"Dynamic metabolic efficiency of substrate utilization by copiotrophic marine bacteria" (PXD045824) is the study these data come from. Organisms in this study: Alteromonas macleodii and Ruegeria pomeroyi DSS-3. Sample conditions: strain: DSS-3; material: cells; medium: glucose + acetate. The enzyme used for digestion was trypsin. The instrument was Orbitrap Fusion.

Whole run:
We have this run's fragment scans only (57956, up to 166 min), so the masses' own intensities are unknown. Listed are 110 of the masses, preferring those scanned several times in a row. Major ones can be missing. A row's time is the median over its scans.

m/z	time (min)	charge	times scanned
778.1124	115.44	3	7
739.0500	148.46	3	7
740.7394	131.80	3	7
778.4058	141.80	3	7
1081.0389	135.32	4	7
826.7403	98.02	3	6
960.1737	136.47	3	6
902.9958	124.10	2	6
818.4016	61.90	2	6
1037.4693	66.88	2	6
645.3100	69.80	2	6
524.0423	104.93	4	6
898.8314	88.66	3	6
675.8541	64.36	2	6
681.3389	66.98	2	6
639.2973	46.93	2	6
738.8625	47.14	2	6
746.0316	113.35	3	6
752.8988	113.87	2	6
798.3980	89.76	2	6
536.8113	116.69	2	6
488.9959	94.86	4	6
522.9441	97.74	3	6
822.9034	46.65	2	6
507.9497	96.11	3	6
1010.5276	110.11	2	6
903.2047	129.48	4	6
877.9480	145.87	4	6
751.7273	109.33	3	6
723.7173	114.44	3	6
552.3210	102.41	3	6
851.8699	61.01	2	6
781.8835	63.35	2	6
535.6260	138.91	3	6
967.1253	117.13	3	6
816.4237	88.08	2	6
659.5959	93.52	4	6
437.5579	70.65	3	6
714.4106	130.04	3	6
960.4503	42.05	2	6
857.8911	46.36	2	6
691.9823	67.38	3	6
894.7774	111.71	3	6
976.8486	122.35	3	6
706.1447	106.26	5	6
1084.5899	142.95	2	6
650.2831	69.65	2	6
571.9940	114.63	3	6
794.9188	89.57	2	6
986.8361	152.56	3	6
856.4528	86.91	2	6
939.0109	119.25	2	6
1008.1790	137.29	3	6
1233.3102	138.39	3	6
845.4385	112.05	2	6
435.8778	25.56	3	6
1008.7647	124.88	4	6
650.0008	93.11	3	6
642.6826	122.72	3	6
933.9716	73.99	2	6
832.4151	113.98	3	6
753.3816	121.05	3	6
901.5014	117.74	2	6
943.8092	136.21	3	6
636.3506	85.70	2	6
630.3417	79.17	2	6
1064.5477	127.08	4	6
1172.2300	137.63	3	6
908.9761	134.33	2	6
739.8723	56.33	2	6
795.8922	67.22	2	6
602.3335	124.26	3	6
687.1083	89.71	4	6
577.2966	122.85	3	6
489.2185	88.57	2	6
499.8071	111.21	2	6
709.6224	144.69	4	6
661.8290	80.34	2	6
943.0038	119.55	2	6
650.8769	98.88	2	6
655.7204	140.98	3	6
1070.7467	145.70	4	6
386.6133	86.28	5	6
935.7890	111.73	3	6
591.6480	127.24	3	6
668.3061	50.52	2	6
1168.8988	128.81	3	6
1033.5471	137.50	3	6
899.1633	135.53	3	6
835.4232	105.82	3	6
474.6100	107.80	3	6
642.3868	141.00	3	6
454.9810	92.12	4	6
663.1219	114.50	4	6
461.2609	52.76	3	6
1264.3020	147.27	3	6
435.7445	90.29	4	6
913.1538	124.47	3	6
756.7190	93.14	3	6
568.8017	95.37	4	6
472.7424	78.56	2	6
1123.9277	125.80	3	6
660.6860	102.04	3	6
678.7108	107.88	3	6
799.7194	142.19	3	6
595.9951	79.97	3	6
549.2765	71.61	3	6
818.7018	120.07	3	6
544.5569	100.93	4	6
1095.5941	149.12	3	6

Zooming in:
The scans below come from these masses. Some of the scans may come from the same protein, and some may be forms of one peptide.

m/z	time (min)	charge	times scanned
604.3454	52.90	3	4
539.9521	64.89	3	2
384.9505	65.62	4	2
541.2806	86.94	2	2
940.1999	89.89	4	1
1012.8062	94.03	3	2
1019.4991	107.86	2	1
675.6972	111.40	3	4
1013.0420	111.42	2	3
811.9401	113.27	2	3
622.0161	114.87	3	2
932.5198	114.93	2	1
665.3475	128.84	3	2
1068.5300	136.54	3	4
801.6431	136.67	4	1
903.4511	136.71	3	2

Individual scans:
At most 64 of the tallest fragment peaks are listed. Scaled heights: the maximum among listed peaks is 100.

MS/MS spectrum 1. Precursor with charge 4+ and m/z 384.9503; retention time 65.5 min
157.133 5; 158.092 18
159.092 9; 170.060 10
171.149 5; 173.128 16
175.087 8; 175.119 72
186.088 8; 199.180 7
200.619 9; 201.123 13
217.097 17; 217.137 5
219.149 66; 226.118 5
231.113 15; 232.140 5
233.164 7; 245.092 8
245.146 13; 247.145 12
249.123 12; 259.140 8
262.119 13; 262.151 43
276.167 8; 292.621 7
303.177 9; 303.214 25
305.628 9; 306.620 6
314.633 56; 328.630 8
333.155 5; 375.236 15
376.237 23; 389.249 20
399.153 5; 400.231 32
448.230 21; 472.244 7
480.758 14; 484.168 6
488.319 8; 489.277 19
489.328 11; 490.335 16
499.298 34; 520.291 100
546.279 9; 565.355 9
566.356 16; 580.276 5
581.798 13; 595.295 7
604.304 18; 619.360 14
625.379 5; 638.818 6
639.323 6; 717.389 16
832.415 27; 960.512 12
Sequence: IFNAMKDLDGEKR
Assignment confidence: 99%
Peaks accounted for: y1 = 175.12, y2 = 303.21, y4 = 489.28, y4 2+ = 245.15, y5 = 604.30, y6 = 717.39, y7 = 832.42, y8 = 960.51, y8 2+ = 480.76, y9 2+ = 546.28, y10 2+ = 581.80, y11 2+ = 638.82, y1-NH3 = 158.09, a2 = 233.16, FNA internal = 333.16, y11 2+ iso1 = 639.32

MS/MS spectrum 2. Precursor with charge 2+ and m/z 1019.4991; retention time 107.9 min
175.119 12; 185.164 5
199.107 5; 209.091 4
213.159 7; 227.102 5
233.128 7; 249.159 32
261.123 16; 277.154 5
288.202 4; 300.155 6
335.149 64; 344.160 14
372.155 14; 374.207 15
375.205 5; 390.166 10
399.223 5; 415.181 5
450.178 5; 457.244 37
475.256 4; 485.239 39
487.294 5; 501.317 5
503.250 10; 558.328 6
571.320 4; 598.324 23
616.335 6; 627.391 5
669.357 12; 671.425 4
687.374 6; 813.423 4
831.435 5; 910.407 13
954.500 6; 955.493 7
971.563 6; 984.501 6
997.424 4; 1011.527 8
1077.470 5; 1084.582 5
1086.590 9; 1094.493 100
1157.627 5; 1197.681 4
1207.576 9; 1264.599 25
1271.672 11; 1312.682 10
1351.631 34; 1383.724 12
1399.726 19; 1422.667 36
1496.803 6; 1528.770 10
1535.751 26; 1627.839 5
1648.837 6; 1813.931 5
Sequence: EPYILASGLPSPSYIDC[+57.0215]R
Assignment confidence: 99%
Peaks accounted for: y1 = 175.12, y2 = 335.15, y3 = 450.18, y7 = 910.41, y9 = 1094.49, y10 = 1207.58, y11 = 1264.60, y12 = 1351.63, y13 = 1422.67, y14 = 1535.75, y15 = 1648.84, b2 = 227.10, b3 = 390.17, b4 = 503.25, b5 = 616.34, b6 = 687.37, b13 = 1312.68, y9-NH3 = 1077.47, b2-H2O = 209.09, b3-H2O = 372.16, b4-H2O = 485.24, b5-H2O = 598.32, b6-H2O = 669.36, a2 = 199.11, a4 = 475.26, PY-CO internal = 233.13, YI-CO internal = 249.16, PY internal = 261.12, YI internal = 277.15, PYI internal = 374.21, PYIL internal = 487.29, PYILA internal = 558.33

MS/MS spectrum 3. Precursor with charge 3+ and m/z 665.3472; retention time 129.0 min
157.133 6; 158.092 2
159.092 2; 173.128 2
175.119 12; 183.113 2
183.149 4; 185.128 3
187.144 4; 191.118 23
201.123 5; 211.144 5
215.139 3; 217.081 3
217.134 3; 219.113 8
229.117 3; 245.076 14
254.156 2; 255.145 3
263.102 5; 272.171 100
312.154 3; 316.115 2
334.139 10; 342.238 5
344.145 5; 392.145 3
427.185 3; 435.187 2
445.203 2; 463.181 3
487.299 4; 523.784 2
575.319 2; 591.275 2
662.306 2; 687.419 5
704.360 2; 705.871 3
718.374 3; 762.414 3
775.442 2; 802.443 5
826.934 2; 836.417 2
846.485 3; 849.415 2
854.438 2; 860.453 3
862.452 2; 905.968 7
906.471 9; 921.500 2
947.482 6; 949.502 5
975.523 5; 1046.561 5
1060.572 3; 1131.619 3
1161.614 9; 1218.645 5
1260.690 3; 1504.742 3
Sequence: AFDEVTLSGVEAFLKDPR
Assignment confidence: 99%
Peaks accounted for: y1 = 175.12, y2 = 272.17, y6 = 775.44, y7 = 846.49, y8 = 975.52, y10 = 1131.62, y11 = 1218.65, b2 = 219.11, b3 = 334.14, b4 = 463.18, y1-NH3 = 158.09, y2-NH3 = 255.15, a2 = 191.12, a4 = 435.19, VT-CO internal = 173.13, VT-H2O internal = 183.11, TL-CO internal = 187.14, VT internal = 201.12, TL internal = 215.14, DE-CO internal = 217.08, EV internal = 229.12, DE internal = 245.08, FD internal = 263.10, DEV internal = 344.15, FDE internal = 392.15

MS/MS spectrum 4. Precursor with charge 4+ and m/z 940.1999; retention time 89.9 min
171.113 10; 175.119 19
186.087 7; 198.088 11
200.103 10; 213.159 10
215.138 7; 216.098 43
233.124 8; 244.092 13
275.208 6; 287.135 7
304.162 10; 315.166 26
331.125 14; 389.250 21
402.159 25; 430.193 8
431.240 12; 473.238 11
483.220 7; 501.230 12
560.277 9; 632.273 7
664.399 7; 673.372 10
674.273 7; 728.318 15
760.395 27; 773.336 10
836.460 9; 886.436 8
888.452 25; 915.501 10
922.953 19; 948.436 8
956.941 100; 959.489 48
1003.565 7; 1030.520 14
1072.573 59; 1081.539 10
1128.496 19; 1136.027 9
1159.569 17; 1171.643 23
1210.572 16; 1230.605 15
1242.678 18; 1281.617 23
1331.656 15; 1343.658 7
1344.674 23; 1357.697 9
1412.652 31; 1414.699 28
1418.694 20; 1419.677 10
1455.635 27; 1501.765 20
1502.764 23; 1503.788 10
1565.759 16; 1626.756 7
Sequence: no reliable match

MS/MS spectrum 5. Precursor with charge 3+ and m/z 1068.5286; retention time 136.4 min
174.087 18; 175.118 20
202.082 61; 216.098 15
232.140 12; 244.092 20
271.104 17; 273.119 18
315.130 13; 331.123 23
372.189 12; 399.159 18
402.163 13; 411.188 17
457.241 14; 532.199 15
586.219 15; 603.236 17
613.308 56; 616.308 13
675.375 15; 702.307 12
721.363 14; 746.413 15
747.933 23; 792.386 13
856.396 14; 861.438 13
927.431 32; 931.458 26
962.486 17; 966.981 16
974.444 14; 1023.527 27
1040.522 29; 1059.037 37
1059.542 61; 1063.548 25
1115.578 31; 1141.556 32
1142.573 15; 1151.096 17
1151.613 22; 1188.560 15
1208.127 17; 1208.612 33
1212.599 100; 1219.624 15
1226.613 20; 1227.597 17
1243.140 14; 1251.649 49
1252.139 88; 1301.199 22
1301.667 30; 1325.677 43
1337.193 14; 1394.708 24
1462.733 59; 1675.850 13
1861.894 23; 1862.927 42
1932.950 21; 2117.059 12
Sequence: NSSQDAVSNAIALAGENVHIATLAQDYAFGR
Assignment confidence: 99%
Peaks accounted for: y1 = 175.12, y2 = 232.14, y5 = 613.31, y7 = 856.40, y8 = 927.43, y9 = 1040.52, y10 = 1141.56, y11 = 1212.60, y12 = 1325.68, y13 = 1462.73, y15 = 1675.85, y17 = 1861.89, y17 2+ = 931.46, y18 = 1932.95, y18 2+ = 966.98, y19 2+ = 1023.53, y20 = 2117.06, y20 2+ = 1059.04, y21 2+ = 1115.58, y22 2+ = 1151.10, y23 2+ = 1208.13, y24 2+ = 1251.65, b2 = 202.08, b5 = 532.20, b6 = 603.24, b7 = 702.31, y22-NH3 2+ = 1142.57, y24-NH3 2+ = 1243.14, b3-H2O = 271.10, b4-H2O = 399.16, b6-NH3 = 586.22, a2 = 174.09, SQ internal = 216.10, QD internal = 244.09, SNA internal = 273.12, QDA internal = 315.13, SQD internal = 331.12, AVSN internal = 372.19, SQDA internal = 402.16, y20 2+ iso1 = 1059.54, y24 2+ iso1 = 1252.14

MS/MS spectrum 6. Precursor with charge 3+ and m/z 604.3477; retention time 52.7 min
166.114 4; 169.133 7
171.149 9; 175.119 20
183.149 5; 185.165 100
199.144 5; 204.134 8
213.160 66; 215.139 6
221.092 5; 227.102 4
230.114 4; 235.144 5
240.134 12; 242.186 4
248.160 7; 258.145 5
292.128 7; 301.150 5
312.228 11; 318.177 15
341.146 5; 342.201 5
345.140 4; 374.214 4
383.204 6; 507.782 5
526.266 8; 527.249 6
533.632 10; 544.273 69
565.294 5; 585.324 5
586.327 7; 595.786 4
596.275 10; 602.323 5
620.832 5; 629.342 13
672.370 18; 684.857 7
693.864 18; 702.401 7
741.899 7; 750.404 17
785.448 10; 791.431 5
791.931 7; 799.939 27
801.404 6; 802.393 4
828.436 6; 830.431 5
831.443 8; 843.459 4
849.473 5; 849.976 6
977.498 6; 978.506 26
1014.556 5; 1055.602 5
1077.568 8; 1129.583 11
Sequence: IVVIEKDTQLKPENGK
Assignment confidence: 99%
Peaks accounted for: y2 = 204.13, y3 = 318.18, y5 = 544.27, y6 = 672.37, y7 = 785.45, y9 = 1014.56, y9 2+ = 507.78, y10 = 1129.58, y10 2+ = 565.29, y11 2+ = 629.34, y12 2+ = 693.86, y13 2+ = 750.40, y14 2+ = 799.94, y14 3+ = 533.63, y15 2+ = 849.47, b2 = 213.16, b3 = 312.23, y3-NH3 = 301.15, y5-H2O = 526.27, y5-NH3 = 527.25, y11-NH3 2+ = 620.83, y12-H2O 2+ = 684.86, y13-NH3 2+ = 741.90, y14-NH3 2+ = 791.43, a2 = 185.17, VV-CO internal = 171.15, VV internal = 199.14, PE internal = 227.10, TQ internal = 230.11, EK-H2O internal = 240.13, LK internal = 242.19, EK internal = 258.15, PEN internal = 341.15, VIE internal = 342.20, DTQ internal = 345.14, y14-NH3 2+ iso1 = 791.93, y15 2+ iso1 = 849.98
Looks chimeric with: KVFEVVEAQR (2+, m/z 602.84): y1 = 175.12, y3 = 374.21, y5 = 602.32, y7 = 830.43, y8 = 977.50

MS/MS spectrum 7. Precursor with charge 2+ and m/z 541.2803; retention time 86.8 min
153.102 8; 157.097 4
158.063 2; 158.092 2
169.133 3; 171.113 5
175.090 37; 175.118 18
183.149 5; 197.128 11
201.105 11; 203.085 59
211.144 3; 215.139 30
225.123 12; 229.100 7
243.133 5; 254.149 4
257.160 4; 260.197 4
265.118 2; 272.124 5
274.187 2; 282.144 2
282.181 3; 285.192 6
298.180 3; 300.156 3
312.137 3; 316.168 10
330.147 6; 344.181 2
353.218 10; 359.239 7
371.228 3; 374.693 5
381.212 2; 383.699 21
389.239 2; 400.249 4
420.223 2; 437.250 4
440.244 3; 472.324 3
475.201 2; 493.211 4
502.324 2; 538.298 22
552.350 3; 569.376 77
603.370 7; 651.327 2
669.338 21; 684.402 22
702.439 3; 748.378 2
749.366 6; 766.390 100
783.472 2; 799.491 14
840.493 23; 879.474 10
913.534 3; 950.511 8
Sequence: MALPMTYVR
Assignment confidence: 99%
Peaks accounted for: y1 = 175.12, y2 = 274.19, y3 = 437.25, y4 = 538.30, y5 = 669.34, y6 = 766.39, y6 2+ = 383.70, y7 = 879.47, y7 2+ = 440.24, y8 = 950.51, b2 = 203.09, b3 = 316.17, y1-NH3 = 158.09, y2-NH3 = 257.16, y3-NH3 = 420.22, y5-H2O = 651.33, y6-H2O = 748.38, y6-NH3 = 749.37, y6-H2O 2+ = 374.69, a2 = 175.09, LP-CO internal = 183.15, PM-CO internal = 201.11, LP internal = 211.14, PM internal = 229.10, TY internal = 265.12, ALP internal = 282.18, PMT-H2O internal = 312.14, PMT internal = 330.15, PMTY internal = 493.21
Looks chimeric with: ELGVDPIALR (2+, m/z 541.81): b2 = 243.13, b3 = 300.16, y3 = 359.24, y4 = 472.32, y5 = 569.38, y6 = 684.40, y7 = 783.47, y8 = 840.49

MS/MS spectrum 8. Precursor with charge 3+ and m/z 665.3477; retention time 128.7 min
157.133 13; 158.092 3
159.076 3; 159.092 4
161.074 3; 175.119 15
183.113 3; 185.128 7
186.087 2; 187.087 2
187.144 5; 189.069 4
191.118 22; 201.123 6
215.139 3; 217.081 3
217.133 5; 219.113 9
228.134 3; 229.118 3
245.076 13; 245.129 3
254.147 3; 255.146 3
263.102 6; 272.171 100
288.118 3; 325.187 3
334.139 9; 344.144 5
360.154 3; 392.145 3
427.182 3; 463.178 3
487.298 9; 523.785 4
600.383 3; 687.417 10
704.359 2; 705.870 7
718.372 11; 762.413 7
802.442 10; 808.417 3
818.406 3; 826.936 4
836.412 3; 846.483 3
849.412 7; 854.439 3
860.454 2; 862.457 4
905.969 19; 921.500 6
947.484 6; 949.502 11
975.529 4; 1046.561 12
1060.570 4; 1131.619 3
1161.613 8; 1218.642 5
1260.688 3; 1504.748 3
The same precursor as scan 3 and at about the same time. The peaks in common include scan 3's b3, b4, y1, y2, y7, y8, y10 and y11.
Sequence: AFDEVTLSGVEAFLKDPR
Assignment confidence: 99%
Peaks accounted for: y1 = 175.12, y2 = 272.17, y7 = 846.48, y8 = 975.53, y10 = 1131.62, y11 = 1218.64, b2 = 219.11, b3 = 334.14, b4 = 463.18, y1-NH3 = 158.09, y2-NH3 = 255.15, a2 = 191.12, DEV internal = 344.14, FDE internal = 392.15

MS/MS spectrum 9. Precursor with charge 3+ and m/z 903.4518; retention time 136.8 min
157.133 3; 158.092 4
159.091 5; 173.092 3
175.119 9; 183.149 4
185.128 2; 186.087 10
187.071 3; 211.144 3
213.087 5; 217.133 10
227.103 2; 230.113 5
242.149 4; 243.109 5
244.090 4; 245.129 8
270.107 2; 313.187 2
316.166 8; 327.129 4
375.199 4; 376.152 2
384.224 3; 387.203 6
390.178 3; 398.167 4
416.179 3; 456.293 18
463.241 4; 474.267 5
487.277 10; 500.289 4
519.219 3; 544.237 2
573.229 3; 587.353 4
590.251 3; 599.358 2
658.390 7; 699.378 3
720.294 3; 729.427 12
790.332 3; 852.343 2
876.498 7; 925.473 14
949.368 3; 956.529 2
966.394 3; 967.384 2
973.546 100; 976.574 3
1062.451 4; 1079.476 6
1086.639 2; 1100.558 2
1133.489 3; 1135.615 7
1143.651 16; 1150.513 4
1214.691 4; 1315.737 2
Sequence: NAGFEAFDNIAGGETAGIPFAALVAER
Assignment confidence: 99%
Peaks accounted for: y1 = 175.12, y3 = 375.20, y4 = 474.27, y5 = 587.35, y6 = 658.39, y7 = 729.43, y8 = 876.50, y9 = 973.55, y9 2+ = 487.28, y10 = 1086.64, y11 = 1143.65, y12 = 1214.69, y13 = 1315.74, b2 = 186.09, b3 = 243.11, b4 = 390.18, b5 = 519.22, b6 = 590.25, b9 = 966.39, b10 = 1079.48, b11 = 1150.51, b6-NH3 = 573.23, b7-NH3 = 720.29, b9-NH3 = 949.37, b10-NH3 = 1062.45, b11-NH3 = 1133.49, a2 = 158.09, IA-CO internal = 157.13, TA internal = 173.09, IP-CO internal = 183.15, IA internal = 185.13, GE internal = 187.07, IP internal = 211.14, PF-CO internal = 217.13, TAG internal = 230.11, IAG internal = 242.15, PF internal = 245.13, PFA internal = 316.17, PFAA internal = 387.20, PFAAL internal = 500.29, PFAALV internal = 599.36

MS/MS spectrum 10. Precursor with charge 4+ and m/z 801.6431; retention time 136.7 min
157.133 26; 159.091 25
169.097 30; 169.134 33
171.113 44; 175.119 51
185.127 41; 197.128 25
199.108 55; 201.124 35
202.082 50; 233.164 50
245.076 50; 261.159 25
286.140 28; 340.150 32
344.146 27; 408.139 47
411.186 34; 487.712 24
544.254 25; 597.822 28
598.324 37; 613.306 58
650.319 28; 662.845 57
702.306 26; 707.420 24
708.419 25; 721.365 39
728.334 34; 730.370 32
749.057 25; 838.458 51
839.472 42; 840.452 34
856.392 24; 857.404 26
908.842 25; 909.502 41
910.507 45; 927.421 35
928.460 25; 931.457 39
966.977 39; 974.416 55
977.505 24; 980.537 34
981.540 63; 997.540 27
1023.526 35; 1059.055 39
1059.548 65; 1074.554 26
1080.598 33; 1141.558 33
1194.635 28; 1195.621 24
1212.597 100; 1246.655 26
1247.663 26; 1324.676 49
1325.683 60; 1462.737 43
The same neutral mass as scan 5, in a different charge state and at about the same time. Recurring here: scan 5's y8, y10, y11, y12, y13, y17 2+, y18 2+ and y19 2+.
Sequence: NSSQDAVSNAIALAGENVHIATLAQDYAFGR
Assignment confidence: 90%
Peaks accounted for: y1 = 175.12, y5 = 613.31, y6 = 728.33, y7 = 856.39, y8 = 927.42, y10 = 1141.56, y11 = 1212.60, y12 = 1325.68, y13 = 1462.74, y17 2+ = 931.46, y18 2+ = 966.98, y19 2+ = 1023.53, b2 = 202.08, b7 = 702.31, b10 = 974.42, DAV internal = 286.14

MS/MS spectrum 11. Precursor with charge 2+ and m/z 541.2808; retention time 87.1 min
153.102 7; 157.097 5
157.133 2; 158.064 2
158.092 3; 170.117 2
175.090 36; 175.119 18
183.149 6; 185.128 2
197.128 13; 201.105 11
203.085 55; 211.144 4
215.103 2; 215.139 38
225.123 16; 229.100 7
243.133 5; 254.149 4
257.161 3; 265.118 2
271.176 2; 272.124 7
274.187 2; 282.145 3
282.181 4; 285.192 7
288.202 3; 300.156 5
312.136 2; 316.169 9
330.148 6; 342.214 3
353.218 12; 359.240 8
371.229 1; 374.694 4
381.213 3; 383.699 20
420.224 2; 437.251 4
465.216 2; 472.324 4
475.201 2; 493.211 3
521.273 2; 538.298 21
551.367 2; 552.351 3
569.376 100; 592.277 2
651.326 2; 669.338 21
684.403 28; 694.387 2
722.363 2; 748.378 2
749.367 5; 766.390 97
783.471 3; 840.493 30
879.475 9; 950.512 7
The same precursor as scan 7 and at about the same time. The peaks in common include scan 7's y2, y3, y4, y5, y6, y6 2+, y7 and y8.
Sequence: MALPMTYVR
Assignment confidence: 99%
Peaks accounted for: y1 = 175.12, y2 = 274.19, y3 = 437.25, y4 = 538.30, y5 = 669.34, y6 = 766.39, y6 2+ = 383.70, y7 = 879.48, y8 = 950.51, b2 = 203.09, b3 = 316.17, y1-NH3 = 158.09, y2-NH3 = 257.16, y3-NH3 = 420.22, y4-NH3 = 521.27, y5-H2O = 651.33, y6-H2O = 748.38, y6-NH3 = 749.37, y6-H2O 2+ = 374.69, a2 = 175.09, AL-CO internal = 157.13, LP-CO internal = 183.15, AL internal = 185.13, PM-CO internal = 201.11, LP internal = 211.14, PM internal = 229.10, TY internal = 265.12, ALP internal = 282.18, PMT-H2O internal = 312.14, PMT internal = 330.15, PMTY internal = 493.21, PMTYV internal = 592.28
Looks chimeric with: ELGVDPIALR (2+, m/z 541.81): b2 = 243.13, y2 = 288.20, b3 = 300.16, y3 = 359.24, y4 = 472.32, y5 = 569.38, y6 = 684.40, y7 = 783.47, y8 = 840.49

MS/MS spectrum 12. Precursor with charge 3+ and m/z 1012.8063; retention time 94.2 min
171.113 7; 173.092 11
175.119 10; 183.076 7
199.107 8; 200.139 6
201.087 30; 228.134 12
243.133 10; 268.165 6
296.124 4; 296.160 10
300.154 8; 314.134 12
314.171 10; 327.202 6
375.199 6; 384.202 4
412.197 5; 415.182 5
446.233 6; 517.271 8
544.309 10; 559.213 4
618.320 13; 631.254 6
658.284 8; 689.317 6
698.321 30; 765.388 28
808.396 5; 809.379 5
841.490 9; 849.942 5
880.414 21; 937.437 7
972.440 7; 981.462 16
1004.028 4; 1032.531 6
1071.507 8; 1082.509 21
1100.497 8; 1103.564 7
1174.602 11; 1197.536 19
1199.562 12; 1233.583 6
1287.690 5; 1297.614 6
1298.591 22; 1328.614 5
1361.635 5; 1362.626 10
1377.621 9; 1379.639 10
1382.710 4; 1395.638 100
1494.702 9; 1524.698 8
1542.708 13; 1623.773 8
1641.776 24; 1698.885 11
Sequence: EALEGAGSGIVHEEYVPTDTTDFTAAAER
Assignment confidence: 99%
Peaks accounted for: y1 = 175.12, y3 = 375.20, y4 = 446.23, y5 = 517.27, y6 = 618.32, y7 = 765.39, y8 = 880.41, y9 = 981.46, y10 = 1082.51, y11 = 1197.54, y12 = 1298.59, y13 = 1395.64, y13 2+ = 698.32, y14 = 1494.70, y23 2+ = 1233.58, y25 2+ = 1297.61, b2 = 201.09, b3 = 314.17, b14 = 1379.64, b15 = 1542.71, b16 = 1641.78, y13-H2O = 1377.62, y13-H2O 2+ = 689.32, b2-H2O = 183.08, b3-H2O = 296.16, b14-H2O = 1361.64, b15-H2O = 1524.70, b16-H2O = 1623.77, a2 = 173.09, GI internal = 171.11, PT internal = 199.11, LE internal = 243.13, PTD-H2O internal = 296.12, LEG internal = 300.15, PTD internal = 314.13, PTDT internal = 415.18, HEEY internal = 559.21, PTDTTD internal = 631.25
Looks chimeric with: QVVPAGWIAASTAASAPTAAGK (2+, m/z 1013.04): b2 = 228.13, b3 = 327.20, y6 = 544.31, y12 = 1032.53, y13 = 1103.56, y14 = 1174.60, y15 = 1287.69, y19 = 1698.89

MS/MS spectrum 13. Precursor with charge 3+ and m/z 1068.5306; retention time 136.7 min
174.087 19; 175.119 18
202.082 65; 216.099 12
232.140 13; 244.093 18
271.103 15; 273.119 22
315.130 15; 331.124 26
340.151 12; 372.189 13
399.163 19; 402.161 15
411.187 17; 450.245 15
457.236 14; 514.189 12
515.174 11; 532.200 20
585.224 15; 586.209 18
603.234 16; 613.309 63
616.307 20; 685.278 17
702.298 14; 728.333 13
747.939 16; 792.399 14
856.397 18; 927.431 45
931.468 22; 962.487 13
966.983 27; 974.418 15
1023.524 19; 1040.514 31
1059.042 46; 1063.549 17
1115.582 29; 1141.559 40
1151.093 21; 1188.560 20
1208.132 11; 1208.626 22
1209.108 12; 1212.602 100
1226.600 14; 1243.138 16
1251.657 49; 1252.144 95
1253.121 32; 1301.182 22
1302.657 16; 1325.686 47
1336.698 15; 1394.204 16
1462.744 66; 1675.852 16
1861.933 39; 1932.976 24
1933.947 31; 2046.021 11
Same precursor as scan 5 and at about the same time. Shared peaks include scan 5's y17, y17 2+, y18 2+, y19 2+, y20 2+, y21 2+, y22 2+ and y23 2+.
Sequence: NSSQDAVSNAIALAGENVHIATLAQDYAFGR
Assignment confidence: 99%
Peaks accounted for: y1 = 175.12, y2 = 232.14, y4 = 450.25, y5 = 613.31, y6 = 728.33, y7 = 856.40, y8 = 927.43, y9 = 1040.51, y10 = 1141.56, y11 = 1212.60, y12 = 1325.69, y13 = 1462.74, y15 = 1675.85, y17 = 1861.93, y17 2+ = 931.47, y18 2+ = 966.98, y19 = 2046.02, y19 2+ = 1023.52, y20 2+ = 1059.04, y21 2+ = 1115.58, y22 2+ = 1151.09, y23 2+ = 1208.13, y25 2+ = 1301.18, y26 2+ = 1336.70, y27 2+ = 1394.20, b2 = 202.08, b5 = 532.20, b6 = 603.23, b7 = 702.30, b10 = 974.42, y24-NH3 2+ = 1243.14, b3-H2O = 271.10, b4-H2O = 399.16, b5-H2O = 514.19, b5-NH3 = 515.17, b6-H2O = 585.22, b6-NH3 = 586.21, b7-NH3 = 685.28, a2 = 174.09, SQ internal = 216.10, QD internal = 244.09, SNA internal = 273.12, QDA internal = 315.13, SQD internal = 331.12, AVSN internal = 372.19, SQDA internal = 402.16, y23 2+ iso1 = 1208.63

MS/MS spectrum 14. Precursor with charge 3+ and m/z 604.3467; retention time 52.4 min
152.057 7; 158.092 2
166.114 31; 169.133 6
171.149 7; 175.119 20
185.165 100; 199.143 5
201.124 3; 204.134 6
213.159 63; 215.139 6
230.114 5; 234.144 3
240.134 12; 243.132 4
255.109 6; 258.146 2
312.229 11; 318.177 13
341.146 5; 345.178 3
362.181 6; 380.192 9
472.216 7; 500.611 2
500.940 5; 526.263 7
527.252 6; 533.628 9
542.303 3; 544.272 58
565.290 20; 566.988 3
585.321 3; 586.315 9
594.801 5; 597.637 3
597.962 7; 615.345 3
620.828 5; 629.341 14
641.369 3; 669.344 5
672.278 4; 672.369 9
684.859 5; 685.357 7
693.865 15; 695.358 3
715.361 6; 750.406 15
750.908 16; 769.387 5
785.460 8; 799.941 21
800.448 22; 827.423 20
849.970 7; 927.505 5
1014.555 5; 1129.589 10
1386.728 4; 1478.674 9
Same precursor as scan 6 and at about the same time. Recurring here: that scan's y9, y10, y10 2+, y11 2+, y12 2+, y13 2+, y14 2+ and y14 3+.
Sequence: IVVIEKDTQLKPENGK
Assignment confidence: 99%
Peaks accounted for: y2 = 204.13, y3 = 318.18, y5 = 544.27, y6 = 672.37, y7 = 785.46, y9 = 1014.56, y10 = 1129.59, y10 2+ = 565.29, y11 2+ = 629.34, y12 = 1386.73, y12 2+ = 693.87, y13 2+ = 750.41, y13 3+ = 500.61, y14 2+ = 799.94, y14 3+ = 533.63, b2 = 213.16, b3 = 312.23, y5-H2O = 526.26, y5-NH3 = 527.25, y11-NH3 2+ = 620.83, y12-H2O 2+ = 684.86, y12-NH3 2+ = 685.36, a2 = 185.17, VV-CO internal = 171.15, VV internal = 199.14, IE-CO internal = 215.14, TQ internal = 230.11, EK-H2O internal = 240.13, IE internal = 243.13, EK internal = 258.15, PEN internal = 341.15, KDT internal = 345.18, y13 2+ iso1 = 750.91, y14 2+ iso1 = 800.45

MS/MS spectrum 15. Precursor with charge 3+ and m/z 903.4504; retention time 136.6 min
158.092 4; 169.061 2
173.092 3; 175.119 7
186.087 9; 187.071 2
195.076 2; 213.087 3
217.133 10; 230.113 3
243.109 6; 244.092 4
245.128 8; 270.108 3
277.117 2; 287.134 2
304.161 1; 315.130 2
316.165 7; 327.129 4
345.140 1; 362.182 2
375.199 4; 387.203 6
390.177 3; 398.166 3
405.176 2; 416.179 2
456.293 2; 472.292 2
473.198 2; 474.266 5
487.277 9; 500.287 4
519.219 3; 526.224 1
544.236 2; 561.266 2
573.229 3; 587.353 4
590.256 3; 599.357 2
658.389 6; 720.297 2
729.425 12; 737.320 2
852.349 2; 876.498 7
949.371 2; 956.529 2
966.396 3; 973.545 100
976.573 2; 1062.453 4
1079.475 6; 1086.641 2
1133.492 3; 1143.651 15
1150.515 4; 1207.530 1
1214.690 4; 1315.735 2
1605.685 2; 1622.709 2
Same precursor as scan 9 and at about the same time. Shared peaks include scan 9's y6, y7, y8, y9, y9 2+, y11, y12 and y13.
Sequence: NAGFEAFDNIAGGETAGIPFAALVAER
Assignment confidence: 99%
Peaks accounted for: y1 = 175.12, y2 = 304.16, y3 = 375.20, y4 = 474.27, y5 = 587.35, y6 = 658.39, y7 = 729.43, y8 = 876.50, y9 = 973.55, y9 2+ = 487.28, y11 = 1143.65, y12 = 1214.69, y13 = 1315.74, b2 = 186.09, b3 = 243.11, b4 = 390.18, b5 = 519.22, b6 = 590.26, b7 = 737.32, b8 = 852.35, b9 = 966.40, b10 = 1079.48, b11 = 1150.52, b12 = 1207.53, b17 = 1622.71, y2-NH3 = 287.13, b2-NH3 = 169.06, b6-NH3 = 573.23, b7-NH3 = 720.30, b9-NH3 = 949.37, b10-NH3 = 1062.45, b11-NH3 = 1133.49, b17-NH3 = 1605.69, a2 = 158.09, a4 = 362.18, TA internal = 173.09, GE internal = 187.07, PF-CO internal = 217.13, TAG internal = 230.11, GGE internal = 244.09, PF internal = 245.13, FE internal = 277.12, AGGE internal = 315.13, PFA internal = 316.17, GGET internal = 345.14, PFAA internal = 387.20, AGFE internal = 405.18, PFAAL internal = 500.29, PFAALV internal = 599.36

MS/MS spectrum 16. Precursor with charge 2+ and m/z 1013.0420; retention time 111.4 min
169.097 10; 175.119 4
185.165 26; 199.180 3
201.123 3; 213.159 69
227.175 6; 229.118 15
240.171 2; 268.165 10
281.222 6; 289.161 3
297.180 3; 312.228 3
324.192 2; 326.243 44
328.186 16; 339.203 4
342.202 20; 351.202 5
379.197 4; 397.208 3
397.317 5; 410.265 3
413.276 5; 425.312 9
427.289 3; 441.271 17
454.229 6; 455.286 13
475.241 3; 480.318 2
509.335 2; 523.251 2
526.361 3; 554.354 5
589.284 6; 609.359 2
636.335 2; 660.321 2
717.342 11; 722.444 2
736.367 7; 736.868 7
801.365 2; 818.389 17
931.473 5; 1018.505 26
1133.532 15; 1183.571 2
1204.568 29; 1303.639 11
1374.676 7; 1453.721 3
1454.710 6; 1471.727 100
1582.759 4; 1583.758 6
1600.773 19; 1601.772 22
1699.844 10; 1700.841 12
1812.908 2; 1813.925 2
Sequence: VLIVEPAVADSITGANWNR
Assignment confidence: 99%
Peaks accounted for: y1 = 175.12, y2 = 289.16, y3 = 475.24, y4 = 589.28, y5 = 660.32, y6 = 717.34, y7 = 818.39, y8 = 931.47, y9 = 1018.51, y10 = 1133.53, y11 = 1204.57, y12 = 1303.64, y13 = 1374.68, y14 = 1471.73, y14 2+ = 736.37, y15 = 1600.77, y16 = 1699.84, y17 = 1812.91, b2 = 213.16, b3 = 326.24, b4 = 425.31, b5 = 554.35, b7 = 722.44, y7-NH3 = 801.37, y14-H2O = 1453.72, y14-NH3 = 1454.71, y15-H2O = 1582.76, a2 = 185.17, a4 = 397.32, a5 = 526.36, PA internal = 169.10, LI-CO internal = 199.18, SI internal = 201.12, LI internal = 227.18, VE internal = 229.12, PAV internal = 268.17, IVE-H2O internal = 324.19, PAVA internal = 339.20, IVE internal = 342.20, VEPA internal = 397.21, PAVAD internal = 454.23, LIVE internal = 455.29, y14 2+ iso1 = 736.87, y15-H2O iso1 = 1583.76, y15 iso1 = 1601.77, y16 iso1 = 1700.84, y17 iso1 = 1813.93

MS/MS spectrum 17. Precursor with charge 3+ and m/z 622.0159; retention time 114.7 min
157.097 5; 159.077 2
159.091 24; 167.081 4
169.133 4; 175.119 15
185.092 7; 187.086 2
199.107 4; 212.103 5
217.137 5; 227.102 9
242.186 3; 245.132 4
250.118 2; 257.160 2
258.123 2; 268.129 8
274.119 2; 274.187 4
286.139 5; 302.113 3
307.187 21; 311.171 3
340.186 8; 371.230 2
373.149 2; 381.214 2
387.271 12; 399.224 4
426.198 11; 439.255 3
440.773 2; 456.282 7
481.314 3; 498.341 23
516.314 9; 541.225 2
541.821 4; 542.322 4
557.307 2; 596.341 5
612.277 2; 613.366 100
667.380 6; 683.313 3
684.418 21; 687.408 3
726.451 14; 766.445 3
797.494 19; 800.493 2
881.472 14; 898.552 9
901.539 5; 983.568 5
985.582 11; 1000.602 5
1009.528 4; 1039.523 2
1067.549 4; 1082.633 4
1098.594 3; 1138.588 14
Sequence: IKVDPNVDWAIPELVR
Assignment confidence: 99%
Peaks accounted for: y1 = 175.12, y2 = 274.19, y3 = 387.27, y4 = 516.31, y5 = 613.37, y5 2+ = 307.19, y6 = 726.45, y7 = 797.49, y8 = 983.57, y9 = 1098.59, b2 = 242.19, b4 = 456.28, b6 = 667.38, b7 = 766.45, b8 = 881.47, b9 = 1067.55, b10 = 1138.59, y2-NH3 = 257.16, y5-NH3 = 596.34, b4-NH3 = 439.26, PE-CO internal = 199.11, PN internal = 212.10, PE internal = 227.10, WA internal = 258.12, DW-CO internal = 274.12, DW internal = 302.11, PNV internal = 311.17, IPE internal = 340.19, DWA internal = 373.15, VDPN internal = 426.20, PNVDW internal = 612.28, PNVDWA internal = 683.31, Imm-W = 159.09
Looks chimeric with: ASPSTLWPLLR (2+, m/z 620.86): b2 = 159.08, y4 = 498.34, y5 = 684.42, y7 = 898.55, y8 = 985.58, y9 = 1082.63

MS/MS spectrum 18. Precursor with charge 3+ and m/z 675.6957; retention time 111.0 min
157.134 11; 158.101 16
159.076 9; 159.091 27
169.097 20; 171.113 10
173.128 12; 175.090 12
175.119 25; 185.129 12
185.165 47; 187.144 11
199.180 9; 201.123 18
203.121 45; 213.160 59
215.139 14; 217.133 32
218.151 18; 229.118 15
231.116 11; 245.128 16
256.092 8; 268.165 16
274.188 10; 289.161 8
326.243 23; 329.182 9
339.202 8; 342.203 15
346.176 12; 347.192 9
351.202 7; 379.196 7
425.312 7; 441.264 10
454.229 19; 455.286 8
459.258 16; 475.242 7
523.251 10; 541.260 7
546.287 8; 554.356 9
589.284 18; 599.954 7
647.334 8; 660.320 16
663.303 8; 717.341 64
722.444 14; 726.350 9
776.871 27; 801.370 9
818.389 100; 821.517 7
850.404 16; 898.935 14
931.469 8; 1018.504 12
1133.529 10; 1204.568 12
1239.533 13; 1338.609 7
Same neutral mass as scan 16, at another charge and at about the same time. Recurring here: that scan's y4, y5, y6, y7, y8, y9, y10 and y11.
Sequence: VLIVEPAVADSITGANWNR
Assignment confidence: 99%
Peaks accounted for: y1 = 175.12, y2 = 289.16, y3 = 475.24, y4 = 589.28, y5 = 660.32, y6 = 717.34, y7 = 818.39, y8 = 931.47, y9 = 1018.50, y10 = 1133.53, y11 = 1204.57, b2 = 213.16, b3 = 326.24, b4 = 425.31, b5 = 554.36, b7 = 722.44, b8 = 821.52, y7-NH3 = 801.37, a2 = 185.17, TG internal = 159.08, PA internal = 169.10, AV internal = 171.11, SI-CO internal = 173.13, IT-CO internal = 187.14, SI internal = 201.12, IT internal = 215.14, VE internal = 229.12, PAV internal = 268.17, PAVA internal = 339.20, IVE internal = 342.20, PAVAD internal = 454.23, LIVE internal = 455.29, PAVADS internal = 541.26, Imm-W = 159.09

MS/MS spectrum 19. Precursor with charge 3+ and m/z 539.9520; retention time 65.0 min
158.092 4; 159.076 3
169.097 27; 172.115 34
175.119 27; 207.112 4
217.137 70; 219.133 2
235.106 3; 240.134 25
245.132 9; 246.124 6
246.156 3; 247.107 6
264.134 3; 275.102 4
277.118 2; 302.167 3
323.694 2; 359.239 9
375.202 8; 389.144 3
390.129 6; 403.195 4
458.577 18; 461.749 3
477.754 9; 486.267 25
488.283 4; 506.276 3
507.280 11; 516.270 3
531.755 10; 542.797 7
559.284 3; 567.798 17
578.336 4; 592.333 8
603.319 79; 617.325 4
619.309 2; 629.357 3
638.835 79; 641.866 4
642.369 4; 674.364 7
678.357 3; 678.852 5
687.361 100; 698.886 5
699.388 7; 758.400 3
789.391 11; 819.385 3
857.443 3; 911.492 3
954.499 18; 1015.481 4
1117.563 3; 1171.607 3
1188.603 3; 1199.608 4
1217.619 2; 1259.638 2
Sequence: MIPAAYPTREEIAR
Assignment confidence: 99%
Peaks accounted for: y1 = 175.12, y2 = 246.16, y3 = 359.24, y4 = 488.28, y5 = 617.33, y8 2+ = 486.27, y9 2+ = 567.80, y10 2+ = 603.32, y11 2+ = 638.84, y12 2+ = 687.36, y12 3+ = 458.58, b2 = 245.13, y1-NH3 = 158.09, y7-NH3 = 857.44, y8-NH3 = 954.50, y8-NH3 2+ = 477.75, y9-NH3 = 1117.56, y9-NH3 2+ = 559.28, y10-NH3 = 1188.60, y11-NH3 = 1259.64, y12-H2O 2+ = 678.36, y12-NH3 2+ = 678.85, a2 = 217.14, PA internal = 169.10, AY-CO internal = 207.11, AY internal = 235.11, PAA internal = 240.13, PAAY internal = 403.20

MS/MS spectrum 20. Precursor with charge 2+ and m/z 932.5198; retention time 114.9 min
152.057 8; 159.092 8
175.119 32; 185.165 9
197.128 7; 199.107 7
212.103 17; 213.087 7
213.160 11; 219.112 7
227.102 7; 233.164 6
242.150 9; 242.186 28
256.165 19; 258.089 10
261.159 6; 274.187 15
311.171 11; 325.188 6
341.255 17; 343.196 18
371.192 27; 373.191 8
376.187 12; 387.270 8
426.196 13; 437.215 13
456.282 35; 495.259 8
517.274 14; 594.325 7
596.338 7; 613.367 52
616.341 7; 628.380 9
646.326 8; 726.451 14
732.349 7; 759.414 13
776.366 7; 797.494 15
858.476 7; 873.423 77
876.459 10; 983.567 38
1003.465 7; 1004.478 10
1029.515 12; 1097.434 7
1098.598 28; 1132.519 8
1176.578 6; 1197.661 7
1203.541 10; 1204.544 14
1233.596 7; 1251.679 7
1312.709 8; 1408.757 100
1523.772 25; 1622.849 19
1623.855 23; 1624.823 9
The same neutral mass as scan 17, in a different charge state and at about the same time. Recurring here: that scan's y1, y2, y3, y5, y6, y7, y8 and y9.
Sequence: IKVDPNVDWAIPELVR
Assignment confidence: 99%
Peaks accounted for: y1 = 175.12, y2 = 274.19, y3 = 387.27, y5 = 613.37, y6 = 726.45, y7 = 797.49, y8 = 983.57, y9 = 1098.60, y10 = 1197.66, y12 = 1408.76, y13 = 1523.77, y14 = 1622.85, b2 = 242.19, b3 = 341.26, b4 = 456.28, b11 = 1251.68, y5-NH3 = 596.34, LV-CO internal = 185.17, PE-CO internal = 199.11, PN internal = 212.10, DP internal = 213.09, LV internal = 213.16, PE internal = 227.10, PNV internal = 311.17, KVD internal = 343.20, VDPN internal = 426.20, Imm-W = 159.09, y14 iso1 = 1623.86
Looks chimeric with: QLVNGVVEGIGGYGNC[+57.0215]FGVPC[+57.0215]VGGEVR (3+, m/z 931.78): b2 = 242.15, y5 = 517.27, y6 = 616.34, y7 = 776.37, y8 = 873.42, y10 = 1029.52, y11 = 1176.58

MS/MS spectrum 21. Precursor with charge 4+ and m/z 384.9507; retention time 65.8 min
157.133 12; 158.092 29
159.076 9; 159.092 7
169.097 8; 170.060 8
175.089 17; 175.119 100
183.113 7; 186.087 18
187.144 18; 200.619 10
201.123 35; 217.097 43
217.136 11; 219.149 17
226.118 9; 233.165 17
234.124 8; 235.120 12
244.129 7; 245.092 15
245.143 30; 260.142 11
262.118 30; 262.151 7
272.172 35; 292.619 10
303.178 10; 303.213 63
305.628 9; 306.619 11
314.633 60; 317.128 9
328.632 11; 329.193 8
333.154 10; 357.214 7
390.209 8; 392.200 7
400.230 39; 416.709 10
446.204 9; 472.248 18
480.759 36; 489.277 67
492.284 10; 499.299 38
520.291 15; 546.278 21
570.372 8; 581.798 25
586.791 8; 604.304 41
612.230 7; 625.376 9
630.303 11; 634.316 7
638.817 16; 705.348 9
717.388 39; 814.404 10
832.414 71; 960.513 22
The same precursor as scan 1 and at about the same time. Recurring here: that scan's y5, y6, y7, y8, y8 2+, y9 2+, y10 2+ and y11 2+.
Sequence: IFNAMKDLDGEKR
Assignment confidence: 99%
Peaks accounted for: y1 = 175.12, y2 = 303.21, y4 = 489.28, y4 2+ = 245.14, y5 = 604.30, y6 = 717.39, y7 = 832.41, y7 2+ = 416.71, y8 = 960.51, y8 2+ = 480.76, y9 2+ = 546.28, y10 2+ = 581.80, y11 2+ = 638.82, y1-NH3 = 158.09, y4-NH3 = 472.25, y7-H2O = 814.40, y11-NH3 2+ = 630.30, a2 = 233.17, NA internal = 186.09, FN-CO internal = 234.12, KD internal = 244.13, MK internal = 260.14, FN internal = 262.12, NAM internal = 317.13, FNA internal = 333.15, KDL internal = 357.21, AMKD internal = 446.20

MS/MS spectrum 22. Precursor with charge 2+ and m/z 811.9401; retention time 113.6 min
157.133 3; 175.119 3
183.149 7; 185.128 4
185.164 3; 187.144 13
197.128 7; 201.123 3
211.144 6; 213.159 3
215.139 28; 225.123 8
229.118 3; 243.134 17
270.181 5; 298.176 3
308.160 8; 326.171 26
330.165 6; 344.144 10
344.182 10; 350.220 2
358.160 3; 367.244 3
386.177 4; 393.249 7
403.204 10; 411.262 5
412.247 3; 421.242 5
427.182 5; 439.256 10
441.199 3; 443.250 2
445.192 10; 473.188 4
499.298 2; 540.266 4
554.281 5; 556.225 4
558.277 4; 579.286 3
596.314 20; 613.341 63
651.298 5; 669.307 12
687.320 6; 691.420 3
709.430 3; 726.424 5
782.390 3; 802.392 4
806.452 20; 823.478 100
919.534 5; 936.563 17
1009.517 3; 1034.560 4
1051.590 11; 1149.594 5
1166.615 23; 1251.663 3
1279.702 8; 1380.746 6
Sequence: ELTIDDLPIPIRNN
Assignment confidence: 99%
Peaks accounted for: y3 = 403.20, y5 = 613.34, y6 = 726.42, y7 = 823.48, y7 2+ = 412.25, y8 = 936.56, y9 = 1051.59, y10 = 1166.62, y11 = 1279.70, y12 = 1380.75, b2 = 243.13, b3 = 344.18, b6 = 687.32, y3-NH3 = 386.18, y5-NH3 = 596.31, y7-NH3 = 806.45, y8-NH3 = 919.53, y9-NH3 = 1034.56, y10-NH3 = 1149.59, b2-H2O = 225.12, b3-H2O = 326.17, b4-H2O = 439.26, b5-H2O = 554.28, b6-H2O = 669.31, b7-H2O = 782.39, a2 = 215.14, LP-CO internal = 183.15, ID-CO internal = 201.12, LP internal = 211.14, ID internal = 229.12, TID internal = 330.17, IDD internal = 344.14, PIR internal = 367.24, DDLP internal = 441.20, LTID internal = 443.25, TIDD internal = 445.19, PIPIRN internal = 691.42

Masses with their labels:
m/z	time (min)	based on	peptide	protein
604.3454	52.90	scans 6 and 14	IVVIEKDTQLKPENGK	Branched-chain amino acid ABC transporter, periplasmic branched-chain amino acid-binding protein (Q5LM59)
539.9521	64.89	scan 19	MIPAAYPTREEIAR	pyrE
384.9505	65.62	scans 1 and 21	IFNAMKDLDGEKR	Branched-chain amino acid ABC transporter, periplasmic branched-chain amino acid-binding protein (Q5LM59)
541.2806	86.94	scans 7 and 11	MALPMTYVR	pyrE
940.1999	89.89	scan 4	unknown	-
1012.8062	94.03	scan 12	EALEGAGSGIVHEEYVPTDTTDFTAAAER	Branched-chain amino acid ABC transporter, periplasmic branched-chain amino acid-binding protein (Q5LM59)
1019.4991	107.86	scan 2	EPYILASGLPSPSYIDC[+57.0215]R	pyrE
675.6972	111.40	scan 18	VLIVEPAVADSITGANWNR	Branched-chain amino acid ABC transporter, periplasmic branched-chain amino acid-binding protein (Q5LM59)
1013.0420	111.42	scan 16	VLIVEPAVADSITGANWNR	Branched-chain amino acid ABC transporter, periplasmic branched-chain amino acid-binding protein (Q5LM59)
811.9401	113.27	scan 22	ELTIDDLPIPIRNN	Branched-chain amino acid ABC transporter, periplasmic branched-chain amino acid-binding protein (Q5LM59)
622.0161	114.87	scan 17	IKVDPNVDWAIPELVR	Branched-chain amino acid ABC transporter, periplasmic branched-chain amino acid-binding protein (Q5LM59)
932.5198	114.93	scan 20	IKVDPNVDWAIPELVR	Branched-chain amino acid ABC transporter, periplasmic branched-chain amino acid-binding protein (Q5LM59)
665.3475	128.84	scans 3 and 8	AFDEVTLSGVEAFLKDPR	pyrE
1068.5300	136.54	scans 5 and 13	NSSQDAVSNAIALAGENVHIATLAQDYAFGR	Branched-chain amino acid ABC transporter, periplasmic branched-chain amino acid-binding protein (Q5LM59)
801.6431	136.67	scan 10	NSSQDAVSNAIALAGENVHIATLAQDYAFGR	Branched-chain amino acid ABC transporter, periplasmic branched-chain amino acid-binding protein (Q5LM59)
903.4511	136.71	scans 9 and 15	NAGFEAFDNIAGGETAGIPFAALVAER	pyrE

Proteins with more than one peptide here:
- Scans 1, 5, 6, 10, 12, 13, 14, 16, 17, 18, 20, 21 and 22: 7 peptides of Branched-chain amino acid ABC transporter, periplasmic branched-chain amino acid-binding protein (SPO3705, Q5LM59). These scans cover residues 65-80, 117-135, 143-173, 181-222 and 362-391 of its 391 residues.
- Scans 2, 3, 7, 8, 9, 11, 15 and 19: 5 peptides of Orotate phosphoribosyltransferase (pyrE, Q5LQ42). These scans cover residues 1-14, 32-49, 72-107 and 200-217 of its 225 residues.